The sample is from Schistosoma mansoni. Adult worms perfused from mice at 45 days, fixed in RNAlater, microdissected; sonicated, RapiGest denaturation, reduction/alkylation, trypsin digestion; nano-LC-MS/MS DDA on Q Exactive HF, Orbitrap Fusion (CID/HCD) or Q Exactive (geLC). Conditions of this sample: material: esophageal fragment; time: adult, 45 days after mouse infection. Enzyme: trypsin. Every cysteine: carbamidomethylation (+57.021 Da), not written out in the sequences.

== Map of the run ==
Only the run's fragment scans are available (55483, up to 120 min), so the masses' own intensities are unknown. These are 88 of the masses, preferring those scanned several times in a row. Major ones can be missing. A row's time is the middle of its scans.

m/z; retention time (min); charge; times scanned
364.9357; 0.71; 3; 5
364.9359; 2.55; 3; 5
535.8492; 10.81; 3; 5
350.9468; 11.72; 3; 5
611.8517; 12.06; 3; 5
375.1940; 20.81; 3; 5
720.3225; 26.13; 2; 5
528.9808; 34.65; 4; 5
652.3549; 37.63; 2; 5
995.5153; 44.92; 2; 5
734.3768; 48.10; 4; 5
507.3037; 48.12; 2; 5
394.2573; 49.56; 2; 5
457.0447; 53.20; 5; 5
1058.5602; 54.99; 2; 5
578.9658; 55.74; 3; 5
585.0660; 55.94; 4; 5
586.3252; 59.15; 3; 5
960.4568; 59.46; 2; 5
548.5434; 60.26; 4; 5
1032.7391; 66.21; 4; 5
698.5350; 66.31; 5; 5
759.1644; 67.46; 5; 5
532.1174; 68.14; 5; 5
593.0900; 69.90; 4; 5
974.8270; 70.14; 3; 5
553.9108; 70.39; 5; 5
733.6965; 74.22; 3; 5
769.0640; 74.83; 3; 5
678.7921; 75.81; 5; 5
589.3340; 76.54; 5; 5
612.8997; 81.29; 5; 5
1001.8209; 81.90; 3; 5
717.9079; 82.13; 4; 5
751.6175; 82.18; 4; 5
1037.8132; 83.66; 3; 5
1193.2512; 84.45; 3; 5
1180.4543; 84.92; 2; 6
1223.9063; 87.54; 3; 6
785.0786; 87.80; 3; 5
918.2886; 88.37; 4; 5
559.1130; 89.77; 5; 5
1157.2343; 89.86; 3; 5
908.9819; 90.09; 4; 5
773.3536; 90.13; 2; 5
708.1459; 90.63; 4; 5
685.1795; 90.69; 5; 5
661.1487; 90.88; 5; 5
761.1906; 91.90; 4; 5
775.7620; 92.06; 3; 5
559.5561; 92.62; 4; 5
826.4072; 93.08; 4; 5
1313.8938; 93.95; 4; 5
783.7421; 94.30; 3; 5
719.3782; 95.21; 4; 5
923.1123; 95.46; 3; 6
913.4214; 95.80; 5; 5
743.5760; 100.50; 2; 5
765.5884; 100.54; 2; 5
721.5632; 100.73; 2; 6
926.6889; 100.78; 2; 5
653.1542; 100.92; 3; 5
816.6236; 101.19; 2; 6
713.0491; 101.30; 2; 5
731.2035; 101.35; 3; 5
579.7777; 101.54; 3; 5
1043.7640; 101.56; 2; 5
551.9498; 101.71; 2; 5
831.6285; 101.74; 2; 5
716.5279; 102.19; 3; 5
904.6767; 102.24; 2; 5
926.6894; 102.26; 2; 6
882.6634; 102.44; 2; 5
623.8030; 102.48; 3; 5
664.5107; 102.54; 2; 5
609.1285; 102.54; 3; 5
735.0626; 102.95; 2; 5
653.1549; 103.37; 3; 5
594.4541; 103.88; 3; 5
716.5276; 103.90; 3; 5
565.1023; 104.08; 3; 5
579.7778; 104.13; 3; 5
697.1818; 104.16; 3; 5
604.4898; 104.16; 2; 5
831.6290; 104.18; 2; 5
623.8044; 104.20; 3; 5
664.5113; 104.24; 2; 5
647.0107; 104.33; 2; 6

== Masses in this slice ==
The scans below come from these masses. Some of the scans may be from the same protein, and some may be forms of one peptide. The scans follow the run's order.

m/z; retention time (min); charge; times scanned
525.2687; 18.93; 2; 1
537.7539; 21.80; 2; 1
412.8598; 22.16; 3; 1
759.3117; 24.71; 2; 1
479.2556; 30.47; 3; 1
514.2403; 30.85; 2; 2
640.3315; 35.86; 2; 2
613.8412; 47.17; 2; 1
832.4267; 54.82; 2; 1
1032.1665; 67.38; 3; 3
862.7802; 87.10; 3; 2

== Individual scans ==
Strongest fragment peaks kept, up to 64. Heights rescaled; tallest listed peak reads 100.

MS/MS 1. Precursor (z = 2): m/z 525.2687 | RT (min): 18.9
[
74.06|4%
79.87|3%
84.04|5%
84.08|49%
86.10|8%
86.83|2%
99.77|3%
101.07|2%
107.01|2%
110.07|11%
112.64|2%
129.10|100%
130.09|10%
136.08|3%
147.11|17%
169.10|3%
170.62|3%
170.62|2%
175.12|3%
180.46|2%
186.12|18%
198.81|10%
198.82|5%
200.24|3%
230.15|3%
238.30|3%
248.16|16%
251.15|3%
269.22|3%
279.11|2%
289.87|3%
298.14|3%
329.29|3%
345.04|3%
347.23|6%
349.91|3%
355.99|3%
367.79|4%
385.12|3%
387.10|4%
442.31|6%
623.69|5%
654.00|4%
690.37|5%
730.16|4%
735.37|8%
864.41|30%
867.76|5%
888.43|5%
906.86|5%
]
Peptide matches: {"GKEDCLVTK": "99%"}
Annotated peaks:
[
74.06|4% [Imm-T]
79.87|3% [none]
84.04|5% [Imm-E-H2O]
84.08|49% [Imm-K-NH3]
86.10|8% [Imm-L/I]
86.83|2% [none]
99.77|3% [none]
101.07|2% [none]
107.01|2% [none]
110.07|11% [none]
112.64|2% [none]
129.10|100% [y1-H2O]
130.09|10% [y1-NH3]
136.08|3% [none]
147.11|17% [y1]
169.10|3% [b2-NH3]
170.62|3% [none]
170.62|2% [none]
175.12|3% [none]
180.46|2% [none]
186.12|18% [b2]
198.81|10% [none]
198.82|5% [none]
200.24|3% [none]
230.15|3% [y2-H2O]
238.30|3% [none]
248.16|16% [y2]
251.15|3% [none]
269.22|3% [none]
279.11|2% [none]
289.87|3% [none]
298.14|3% [b3-NH3]
329.29|3% [none]
345.04|3% [none]
347.23|6% [y3]
349.91|3% [none]
355.99|3% [none]
367.79|4% [none]
385.12|3% [none]
387.10|4% [none]
442.31|6% [none]
623.69|5% [none]
654.00|4% [none]
690.37|5% [none]
730.16|4% [none]
735.37|8% [y6]
864.41|30% [y7]
867.76|5% [none]
888.43|5% [none]
906.86|5% [none]
]

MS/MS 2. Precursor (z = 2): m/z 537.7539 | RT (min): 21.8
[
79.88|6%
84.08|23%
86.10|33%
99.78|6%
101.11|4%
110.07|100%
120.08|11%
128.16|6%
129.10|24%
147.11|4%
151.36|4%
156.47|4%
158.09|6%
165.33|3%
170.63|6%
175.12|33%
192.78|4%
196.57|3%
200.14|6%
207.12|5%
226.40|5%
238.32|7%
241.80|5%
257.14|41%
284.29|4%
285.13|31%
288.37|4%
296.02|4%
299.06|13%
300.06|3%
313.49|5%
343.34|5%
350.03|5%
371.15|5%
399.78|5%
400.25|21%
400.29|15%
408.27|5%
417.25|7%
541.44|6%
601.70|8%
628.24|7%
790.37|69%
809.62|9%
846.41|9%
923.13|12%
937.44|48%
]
Peptide matches: {"HFSNGDIER": "90%"}
Annotated peaks:
[
79.88|6% [none]
84.08|23% [none]
86.10|33% [Imm-L/I]
99.78|6% [none]
101.11|4% [none]
110.07|100% [Imm-H]
120.08|11% [Imm-F]
128.16|6% [none]
129.10|24% [none]
147.11|4% [none]
151.36|4% [none]
156.47|4% [none]
158.09|6% [y1-NH3]
165.33|3% [none]
170.63|6% [none]
175.12|33% [y1]
192.78|4% [none]
196.57|3% [none]
200.14|6% [none]
207.12|5% [none]
226.40|5% [none]
238.32|7% [none]
241.80|5% [none]
257.14|41% [a2]
284.29|4% [none]
285.13|31% [b2]
288.37|4% [none]
296.02|4% [none]
299.06|13% [none]
300.06|3% [none]
313.49|5% [none]
343.34|5% [none]
350.03|5% [none]
371.15|5% [none]
399.78|5% [none]
400.25|21% [none]
400.29|15% [none]
408.27|5% [none]
417.25|7% [y3]
541.44|6% [none]
601.70|8% [none]
628.24|7% [none]
790.37|69% [y7]
809.62|9% [none]
846.41|9% [none]
923.13|12% [none]
937.44|48% [y8]
]

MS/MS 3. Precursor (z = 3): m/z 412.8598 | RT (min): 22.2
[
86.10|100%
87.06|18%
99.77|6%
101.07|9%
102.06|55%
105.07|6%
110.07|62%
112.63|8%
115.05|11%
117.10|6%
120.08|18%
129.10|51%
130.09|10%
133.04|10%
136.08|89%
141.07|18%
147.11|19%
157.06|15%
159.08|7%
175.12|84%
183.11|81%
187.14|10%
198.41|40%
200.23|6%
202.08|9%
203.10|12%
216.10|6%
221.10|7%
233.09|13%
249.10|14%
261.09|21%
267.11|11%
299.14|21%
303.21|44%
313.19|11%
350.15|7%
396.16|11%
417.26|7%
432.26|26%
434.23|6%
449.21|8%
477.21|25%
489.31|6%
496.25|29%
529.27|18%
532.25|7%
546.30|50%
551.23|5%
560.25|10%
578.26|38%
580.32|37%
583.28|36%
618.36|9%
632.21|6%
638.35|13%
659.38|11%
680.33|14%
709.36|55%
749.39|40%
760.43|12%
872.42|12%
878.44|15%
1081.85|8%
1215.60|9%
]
Peptide matches: {"SNYYEYNKR": "99%"}
Annotated peaks:
[
86.10|100% [none]
87.06|18% [Imm-N]
99.77|6% [none]
101.07|9% [none]
102.06|55% [Imm-E]
105.07|6% [none]
110.07|62% [none]
112.63|8% [none]
115.05|11% [none]
117.10|6% [none]
120.08|18% [none]
129.10|51% [none]
130.09|10% [none]
133.04|10% [none]
136.08|89% [Imm-Y]
141.07|18% [none]
147.11|19% [none]
157.06|15% [none]
159.08|7% [none]
175.12|84% [y1]
183.11|81% [none]
187.14|10% [none]
198.41|40% [none]
200.23|6% [none]
202.08|9% [b2]
203.10|12% [none]
216.10|6% [none]
221.10|7% [none]
233.09|13% [none]
249.10|14% [none]
261.09|21% [none]
267.11|11% [none]
299.14|21% [none]
303.21|44% [y2]
313.19|11% [none]
350.15|7% [none]
396.16|11% [none]
417.26|7% [y3]
432.26|26% [none]
434.23|6% [none]
449.21|8% [none]
477.21|25% [none]
489.31|6% [none]
496.25|29% [none]
529.27|18% [none]
532.25|7% [none]
546.30|50% [none]
551.23|5% [none]
560.25|10% [none]
578.26|38% [none]
580.32|37% [y4]
583.28|36% [none]
618.36|9% [none]
632.21|6% [none]
638.35|13% [none]
659.38|11% [none]
680.33|14% [none]
709.36|55% [y5]
749.39|40% [none]
760.43|12% [none]
872.42|12% [y6]
878.44|15% [none]
1081.85|8% [none]
1215.60|9% [none]
]

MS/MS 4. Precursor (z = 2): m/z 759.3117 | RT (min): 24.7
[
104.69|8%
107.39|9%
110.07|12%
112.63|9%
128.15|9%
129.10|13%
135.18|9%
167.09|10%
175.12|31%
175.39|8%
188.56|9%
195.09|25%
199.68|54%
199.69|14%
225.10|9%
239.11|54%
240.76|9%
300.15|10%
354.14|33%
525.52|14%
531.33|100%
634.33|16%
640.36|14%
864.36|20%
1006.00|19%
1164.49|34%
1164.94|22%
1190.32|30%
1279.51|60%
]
Peptide matches: {"THDWNDVNCNSR": "90%"}
Annotated peaks:
[
104.69|8% [none]
107.39|9% [none]
110.07|12% [Imm-H]
112.63|9% [none]
128.15|9% [none]
129.10|13% [none]
135.18|9% [none]
167.09|10% [none]
175.12|31% [y1]
175.39|8% [none]
188.56|9% [none]
195.09|25% [none]
199.68|54% [none]
199.69|14% [none]
225.10|9% [none]
239.11|54% [b2]
240.76|9% [none]
300.15|10% [none]
354.14|33% [b3]
525.52|14% [none]
531.33|100% [none]
634.33|16% [none]
640.36|14% [none]
864.36|20% [y7]
1006.00|19% [none]
1164.49|34% [y9]
1164.94|22% [none]
1190.32|30% [none]
1279.51|60% [y10]
]

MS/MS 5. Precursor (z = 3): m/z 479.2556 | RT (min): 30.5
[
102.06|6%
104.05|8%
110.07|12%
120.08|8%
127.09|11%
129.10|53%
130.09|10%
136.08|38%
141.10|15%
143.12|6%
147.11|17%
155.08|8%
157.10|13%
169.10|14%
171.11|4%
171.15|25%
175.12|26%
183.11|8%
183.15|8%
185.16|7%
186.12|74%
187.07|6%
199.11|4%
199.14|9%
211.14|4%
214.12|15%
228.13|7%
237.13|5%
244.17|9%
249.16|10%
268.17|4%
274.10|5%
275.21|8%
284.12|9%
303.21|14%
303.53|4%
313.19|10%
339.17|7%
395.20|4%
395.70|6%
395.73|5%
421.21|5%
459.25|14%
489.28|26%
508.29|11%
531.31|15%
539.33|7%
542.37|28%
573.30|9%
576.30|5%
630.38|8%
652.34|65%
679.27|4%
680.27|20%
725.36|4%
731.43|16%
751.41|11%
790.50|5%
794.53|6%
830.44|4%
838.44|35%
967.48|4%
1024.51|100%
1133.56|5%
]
Peptide matches: {"NVVVGESVYGEKR": "99%"}
Annotated peaks:
[
102.06|6% [Imm-E]
104.05|8% [none]
110.07|12% [none]
120.08|8% [none]
127.09|11% [none]
129.10|53% [int. VG-CO]
130.09|10% [none]
136.08|38% [Imm-Y]
141.10|15% [none]
143.12|6% [none]
147.11|17% [none]
155.08|8% [none]
157.10|13% [int. VG]
169.10|14% [none]
171.11|4% [none]
171.15|25% [int. VV-CO]
175.12|26% [y1]
183.11|8% [none]
183.15|8% [none]
185.16|7% [none]
186.12|74% [a2]
187.07|6% [int. GE]
199.11|4% [none]
199.14|9% [int. VV]
211.14|4% [none]
214.12|15% [b2]
228.13|7% [none]
237.13|5% [none]
244.17|9% [none]
249.16|10% [none]
268.17|4% [none]
274.10|5% [int. GES]
275.21|8% [none]
284.12|9% [none]
303.21|14% [y2]
303.53|4% [none]
313.19|10% [b3]
339.17|7% [none]
395.20|4% [none]
395.70|6% [none]
395.73|5% [none]
421.21|5% [none]
459.25|14% [none]
489.28|26% [y4]
508.29|11% [none]
531.31|15% [none]
539.33|7% [none]
542.37|28% [none]
573.30|9% [none]
576.30|5% [none]
630.38|8% [none]
652.34|65% [y5]
679.27|4% [none]
680.27|20% [none]
725.36|4% [none]
731.43|16% [none]
751.41|11% [y6]
790.50|5% [none]
794.53|6% [none]
830.44|4% [none]
838.44|35% [y7]
967.48|4% [y8]
1024.51|100% [y9]
1133.56|5% [none]
]

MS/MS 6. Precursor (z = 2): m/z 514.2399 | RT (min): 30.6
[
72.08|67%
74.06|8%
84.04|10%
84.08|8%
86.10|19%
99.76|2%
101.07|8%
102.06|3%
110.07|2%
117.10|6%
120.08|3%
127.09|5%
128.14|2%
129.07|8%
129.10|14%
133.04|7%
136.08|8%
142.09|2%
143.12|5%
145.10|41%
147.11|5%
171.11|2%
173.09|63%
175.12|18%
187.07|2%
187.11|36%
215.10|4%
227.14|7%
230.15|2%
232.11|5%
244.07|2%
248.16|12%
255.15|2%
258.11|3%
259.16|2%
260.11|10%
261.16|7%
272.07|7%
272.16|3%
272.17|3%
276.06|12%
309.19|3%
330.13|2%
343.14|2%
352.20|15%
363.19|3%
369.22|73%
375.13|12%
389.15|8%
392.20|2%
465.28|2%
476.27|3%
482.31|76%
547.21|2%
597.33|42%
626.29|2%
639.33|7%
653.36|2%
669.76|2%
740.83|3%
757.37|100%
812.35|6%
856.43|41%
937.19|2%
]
Peptide matches: {"ECVYIDTK": "99%"}
Annotated peaks:
[
72.08|67% [Imm-V]
74.06|8% [Imm-T]
84.04|10% [Imm-E-H2O]
84.08|8% [Imm-K-NH3]
86.10|19% [Imm-L/I]
99.76|2% [none]
101.07|8% [none]
102.06|3% [a1]
110.07|2% [none]
117.10|6% [none]
120.08|3% [none]
127.09|5% [none]
128.14|2% [none]
129.07|8% [none]
129.10|14% [y1-H2O]
133.04|7% [Imm-C(cam)]
136.08|8% [Imm-Y]
142.09|2% [none]
143.12|5% [none]
145.10|41% [none]
147.11|5% [y1]
171.11|2% [none]
173.09|63% [none]
175.12|18% [none]
187.07|2% [none]
187.11|36% [none]
215.10|4% [none]
227.14|7% [none]
230.15|2% [y2-H2O]
232.11|5% [none]
244.07|2% [none]
248.16|12% [y2]
255.15|2% [none]
258.11|3% [none]
259.16|2% [none]
260.11|10% [none]
261.16|7% [none]
272.07|7% [b2-H2O]
272.16|3% [none]
272.17|3% [none]
276.06|12% [none]
309.19|3% [none]
330.13|2% [none]
343.14|2% [none]
352.20|15% [none]
363.19|3% [y3]
369.22|73% [none]
375.13|12% [none]
389.15|8% [b3]
392.20|2% [none]
465.28|2% [none]
476.27|3% [y4]
482.31|76% [none]
547.21|2% [none]
597.33|42% [none]
626.29|2% [none]
639.33|7% [y5]
653.36|2% [none]
669.76|2% [none]
740.83|3% [none]
757.37|100% [none]
812.35|6% [none]
856.43|41% [none]
937.19|2% [none]
]
Probably co-isolated: TAVCDIPPR/2 at m/z 514.76, with b2 173.09, y1 175.12, b3 272.16, y2 272.17, y3 369.22, y4 482.31, b5 547.21, y5 597.33, y6 757.37, y7 856.43

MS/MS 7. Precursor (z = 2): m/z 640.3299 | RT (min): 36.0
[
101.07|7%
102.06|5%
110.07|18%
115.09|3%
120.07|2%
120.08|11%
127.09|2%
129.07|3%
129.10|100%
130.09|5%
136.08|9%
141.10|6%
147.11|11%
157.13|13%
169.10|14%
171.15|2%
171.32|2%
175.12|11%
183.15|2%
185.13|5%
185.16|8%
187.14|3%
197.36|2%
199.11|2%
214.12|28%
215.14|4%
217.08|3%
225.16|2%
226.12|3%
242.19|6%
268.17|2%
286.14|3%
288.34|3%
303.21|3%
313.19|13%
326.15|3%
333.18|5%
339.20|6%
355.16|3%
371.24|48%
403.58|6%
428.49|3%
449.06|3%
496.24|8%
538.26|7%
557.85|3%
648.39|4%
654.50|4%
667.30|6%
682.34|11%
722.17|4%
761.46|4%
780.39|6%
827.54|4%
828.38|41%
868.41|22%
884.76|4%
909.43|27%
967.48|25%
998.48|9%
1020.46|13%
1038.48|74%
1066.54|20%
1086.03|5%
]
Against scan 5, the neutral mass is about 156.10 Da lighter. Shared peaks include scan 5's b2 and b3. Moved by the same mass: scan 5's y2 to 147.11 (y1 here), y4 to 333.18 (y3 here), y5 to 496.24 (y4 here), y7 to 682.34 (y6 here), y9 to 868.41 (y8 here).
Peptide matches: {"NVVVGESVYGEK": "99%"}
Annotated peaks:
[
101.07|7% [none]
102.06|5% [Imm-E]
110.07|18% [none]
115.09|3% [none]
120.07|2% [none]
120.08|11% [none]
127.09|2% [none]
129.07|3% [none]
129.10|100% [y1-H2O]
130.09|5% [y1-NH3]
136.08|9% [Imm-Y]
141.10|6% [none]
147.11|11% [y1]
157.13|13% [none]
169.10|14% [none]
171.15|2% [none]
171.32|2% [none]
175.12|11% [none]
183.15|2% [none]
185.13|5% [none]
185.16|8% [none]
187.14|3% [none]
197.36|2% [none]
199.11|2% [none]
214.12|28% [b2]
215.14|4% [none]
217.08|3% [none]
225.16|2% [none]
226.12|3% [none]
242.19|6% [none]
268.17|2% [none]
286.14|3% [int. VGE]
288.34|3% [none]
303.21|3% [none]
313.19|13% [b3]
326.15|3% [none]
333.18|5% [y3]
339.20|6% [none]
355.16|3% [none]
371.24|48% [none]
403.58|6% [none]
428.49|3% [none]
449.06|3% [none]
496.24|8% [y4]
538.26|7% [none]
557.85|3% [none]
648.39|4% [none]
654.50|4% [none]
667.30|6% [none]
682.34|11% [y6]
722.17|4% [none]
761.46|4% [none]
780.39|6% [none]
827.54|4% [none]
828.38|41% [none]
868.41|22% [y8]
884.76|4% [none]
909.43|27% [none]
967.48|25% [y9]
998.48|9% [none]
1020.46|13% [none]
1038.48|74% [none]
1066.54|20% [y10]
1086.03|5% [none]
]

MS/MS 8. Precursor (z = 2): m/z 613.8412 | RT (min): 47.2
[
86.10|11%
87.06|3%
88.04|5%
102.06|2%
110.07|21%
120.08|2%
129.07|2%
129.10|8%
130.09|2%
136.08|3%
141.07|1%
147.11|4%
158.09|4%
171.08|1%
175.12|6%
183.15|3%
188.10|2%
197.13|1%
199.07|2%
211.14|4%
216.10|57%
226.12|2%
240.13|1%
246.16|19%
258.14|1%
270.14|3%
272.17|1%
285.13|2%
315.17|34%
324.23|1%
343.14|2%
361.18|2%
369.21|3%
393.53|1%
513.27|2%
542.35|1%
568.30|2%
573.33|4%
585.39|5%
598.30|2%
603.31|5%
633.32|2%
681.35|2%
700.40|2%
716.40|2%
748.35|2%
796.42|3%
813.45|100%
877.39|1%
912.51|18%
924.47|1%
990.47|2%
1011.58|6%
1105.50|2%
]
Peptide matches: {"TNVVPIIEDAR": "99%"}
Annotated peaks:
[
86.10|11% [Imm-L/I]
87.06|3% [Imm-N]
88.04|5% [Imm-D]
102.06|2% [Imm-E]
110.07|21% [none]
120.08|2% [none]
129.07|2% [none]
129.10|8% [none]
130.09|2% [none]
136.08|3% [none]
141.07|1% [none]
147.11|4% [none]
158.09|4% [y1-NH3]
171.08|1% [none]
175.12|6% [y1]
183.15|3% [int. PI-CO]
188.10|2% [a2]
197.13|1% [int. VP]
199.07|2% [b2-NH3]
211.14|4% [int. PI]
216.10|57% [b2]
226.12|2% [none]
240.13|1% [none]
246.16|19% [y2]
258.14|1% [none]
270.14|3% [none]
272.17|1% [none]
285.13|2% [none]
315.17|34% [b3]
324.23|1% [int. PII]
343.14|2% [none]
361.18|2% [y3]
369.21|3% [none]
393.53|1% [none]
513.27|2% [none]
542.35|1% [none]
568.30|2% [int. PIIED]
573.33|4% [none]
585.39|5% [none]
598.30|2% [none]
603.31|5% [y5]
633.32|2% [none]
681.35|2% [none]
700.40|2% [none]
716.40|2% [y6]
748.35|2% [none]
796.42|3% [y7-NH3]
813.45|100% [y7]
877.39|1% [none]
912.51|18% [y8]
924.47|1% [none]
990.47|2% [none]
1011.58|6% [y9]
1105.50|2% [none]
]
Probably co-isolated: HFLEAHDLEDISEER/3 at m/z 613.95, with b2 285.13, b5 598.30, y5 633.32, y6 748.35, y7 877.39, y8 990.47, y9 1105.50

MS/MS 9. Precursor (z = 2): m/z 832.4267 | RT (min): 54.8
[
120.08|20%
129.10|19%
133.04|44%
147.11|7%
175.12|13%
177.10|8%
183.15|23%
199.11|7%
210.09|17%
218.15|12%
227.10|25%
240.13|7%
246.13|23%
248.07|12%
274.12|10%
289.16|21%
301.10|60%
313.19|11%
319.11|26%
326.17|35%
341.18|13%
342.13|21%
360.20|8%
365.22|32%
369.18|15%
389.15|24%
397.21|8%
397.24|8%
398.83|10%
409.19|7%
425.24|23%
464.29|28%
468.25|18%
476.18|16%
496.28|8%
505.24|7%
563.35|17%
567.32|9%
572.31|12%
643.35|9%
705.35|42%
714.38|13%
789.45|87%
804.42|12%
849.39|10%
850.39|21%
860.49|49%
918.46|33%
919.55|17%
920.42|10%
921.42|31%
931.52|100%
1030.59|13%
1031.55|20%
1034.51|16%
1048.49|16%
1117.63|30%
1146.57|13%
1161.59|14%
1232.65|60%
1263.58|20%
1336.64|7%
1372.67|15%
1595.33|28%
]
Peptide matches: {"ASCIDSVAAPEVVFAK": "90%"}
Annotated peaks:
[
120.08|20% [Imm-F]
129.10|19% [y1-H2O]
133.04|44% [Imm-C(cam)]
147.11|7% [y1]
175.12|13% [none]
177.10|8% [none]
183.15|23% [none]
199.11|7% [none]
210.09|17% [none]
218.15|12% [y2]
227.10|25% [none]
240.13|7% [int. AAP]
246.13|23% [none]
248.07|12% [none]
274.12|10% [none]
289.16|21% [none]
301.10|60% [b3-H2O]
313.19|11% [none]
319.11|26% [b3]
326.17|35% [int. PEV]
341.18|13% [none]
342.13|21% [none]
360.20|8% [none]
365.22|32% [y3]
369.18|15% [int. AAPE]
389.15|24% [int. CID]
397.21|8% [int. APEV]
397.24|8% [none]
398.83|10% [none]
409.19|7% [none]
425.24|23% [int. PEVV]
464.29|28% [y4]
468.25|18% [none]
476.18|16% [int. SCID]
496.28|8% [none]
505.24|7% [none]
563.35|17% [y5]
567.32|9% [none]
572.31|12% [int. PEVVF]
643.35|9% [int. PEVVFA]
705.35|42% [none]
714.38|13% [none]
789.45|87% [y7]
804.42|12% [none]
849.39|10% [none]
850.39|21% [none]
860.49|49% [y8]
918.46|33% [none]
919.55|17% [none]
920.42|10% [none]
921.42|31% [none]
931.52|100% [y9]
1030.59|13% [y10]
1031.55|20% [none]
1034.51|16% [none]
1048.49|16% [none]
1117.63|30% [y11]
1146.57|13% [none]
1161.59|14% [none]
1232.65|60% [y12]
1263.58|20% [none]
1336.64|7% [none]
1372.67|15% [none]
1595.33|28% [none]
]

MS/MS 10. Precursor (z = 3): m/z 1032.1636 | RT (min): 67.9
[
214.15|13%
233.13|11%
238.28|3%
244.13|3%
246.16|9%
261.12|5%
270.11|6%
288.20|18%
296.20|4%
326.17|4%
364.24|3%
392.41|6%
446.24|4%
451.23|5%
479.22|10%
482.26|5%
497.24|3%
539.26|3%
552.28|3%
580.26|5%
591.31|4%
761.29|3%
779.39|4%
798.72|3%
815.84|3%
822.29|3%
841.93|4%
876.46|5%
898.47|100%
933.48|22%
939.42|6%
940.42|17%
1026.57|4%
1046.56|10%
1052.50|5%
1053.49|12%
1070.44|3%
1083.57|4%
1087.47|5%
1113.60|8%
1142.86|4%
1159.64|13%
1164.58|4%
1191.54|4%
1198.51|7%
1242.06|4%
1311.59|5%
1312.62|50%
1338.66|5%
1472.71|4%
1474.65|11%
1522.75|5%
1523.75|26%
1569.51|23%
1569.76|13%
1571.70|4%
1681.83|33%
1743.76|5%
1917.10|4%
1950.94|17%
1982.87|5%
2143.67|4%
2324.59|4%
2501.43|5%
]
Peptide matches: {"IDGLHTWGTISCTEPLPYICSTEISSR via the M+1 peak": "60%"}
Annotated peaks:
[
214.15|13% [none]
233.13|11% [none]
238.28|3% [none]
244.13|3% [none]
246.16|9% [none]
261.12|5% [none]
270.11|6% [none]
288.20|18% [none]
296.20|4% [none]
326.17|4% [none]
364.24|3% [none]
392.41|6% [none]
446.24|4% [none]
451.23|5% [none]
479.22|10% [none]
482.26|5% [none]
497.24|3% [none]
539.26|3% [none]
552.28|3% [none]
580.26|5% [none]
591.31|4% [y5]
761.29|3% [none]
779.39|4% [y7]
798.72|3% [none]
815.84|3% [none]
822.29|3% [none]
841.93|4% [none]
876.46|5% [none]
898.47|100% [none]
933.48|22% [none]
939.42|6% [y8]
940.42|17% [y8 isotope]
1026.57|4% [none]
1046.56|10% [none]
1052.50|5% [y9]
1053.49|12% [none]
1070.44|3% [none]
1083.57|4% [none]
1087.47|5% [none]
1113.60|8% [none]
1142.86|4% [none]
1159.64|13% [none]
1164.58|4% [none]
1191.54|4% [none]
1198.51|7% [none]
1242.06|4% [none]
1311.59|5% [none]
1312.62|50% [y11]
1338.66|5% [none]
1472.71|4% [none]
1474.65|11% [none]
1522.75|5% [y13]
1523.75|26% [y13 isotope]
1569.51|23% [none]
1569.76|13% [none]
1571.70|4% [b14]
1681.83|33% [none]
1743.76|5% [none]
1917.10|4% [none]
1950.94|17% [none]
1982.87|5% [y17-NH3]
2143.67|4% [none]
2324.59|4% [none]
2501.43|5% [none]
]

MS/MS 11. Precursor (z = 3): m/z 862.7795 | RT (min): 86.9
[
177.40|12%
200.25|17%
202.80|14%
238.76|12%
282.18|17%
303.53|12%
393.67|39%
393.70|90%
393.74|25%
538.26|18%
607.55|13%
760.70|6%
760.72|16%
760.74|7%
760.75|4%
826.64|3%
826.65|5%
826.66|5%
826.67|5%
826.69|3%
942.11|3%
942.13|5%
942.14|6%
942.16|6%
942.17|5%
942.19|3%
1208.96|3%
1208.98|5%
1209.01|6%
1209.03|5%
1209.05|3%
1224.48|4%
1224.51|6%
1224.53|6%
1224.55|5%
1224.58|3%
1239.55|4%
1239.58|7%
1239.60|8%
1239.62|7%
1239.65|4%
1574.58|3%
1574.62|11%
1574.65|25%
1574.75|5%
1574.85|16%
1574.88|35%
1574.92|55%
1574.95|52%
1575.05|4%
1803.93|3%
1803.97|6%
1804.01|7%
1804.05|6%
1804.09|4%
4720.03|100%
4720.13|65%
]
Peptide matches: unassigned

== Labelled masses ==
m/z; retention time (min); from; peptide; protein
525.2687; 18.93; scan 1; GKEDCLVTK; rRNA 2'-O-methyltransferase fibrillarin (A0A3Q0KF71)
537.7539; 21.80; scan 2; HFSNGDIER; C-type lectin domain-containing protein (A0A5K4F1D1)
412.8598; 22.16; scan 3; SNYYEYNKR; C-type lectin domain-containing protein (A0A5K4F1D1)
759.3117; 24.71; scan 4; THDWNDVNCNSR; C-type lectin domain-containing protein (A0A5K4F1D1)
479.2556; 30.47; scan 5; NVVVGESVYGEKR; rRNA 2'-O-methyltransferase fibrillarin (A0A3Q0KF71)
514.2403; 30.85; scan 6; ECVYIDTK; C-type lectin domain-containing protein (A0A5K4F1D1)
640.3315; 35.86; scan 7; NVVVGESVYGEK; rRNA 2'-O-methyltransferase fibrillarin (A0A3Q0KF71)
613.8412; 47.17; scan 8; TNVVPIIEDAR; rRNA 2'-O-methyltransferase fibrillarin (A0A3Q0KF71)
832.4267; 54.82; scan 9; ASCIDSVAAPEVVFAK; rRNA 2'-O-methyltransferase fibrillarin (A0A3Q0KF71)
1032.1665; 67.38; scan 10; IDGLHTWGTISCTEPLPYICSTEISSR via the M+1 peak (uncertain); C-type lectin domain-containing protein (A0A5K4F1D1), if the peptide is right
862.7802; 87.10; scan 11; unlabelled; -

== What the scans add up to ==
- Scans 1, 5, 7, 8 and 9: 5 peptides of rRNA 2'-O-methyltransferase fibrillarin (A0A3Q0KF71). These scans cover residues 108-129, 216-226 and 274-289 of its 331 residues.
- Scans 2, 3, 4 and 6: 4 peptides of C-type lectin domain-containing protein (A0A5K4F1D1). These scans cover residues 324-332, 585-593, 601-612 and 737-744 of its 2153 residues. Scan 10 may belong here too.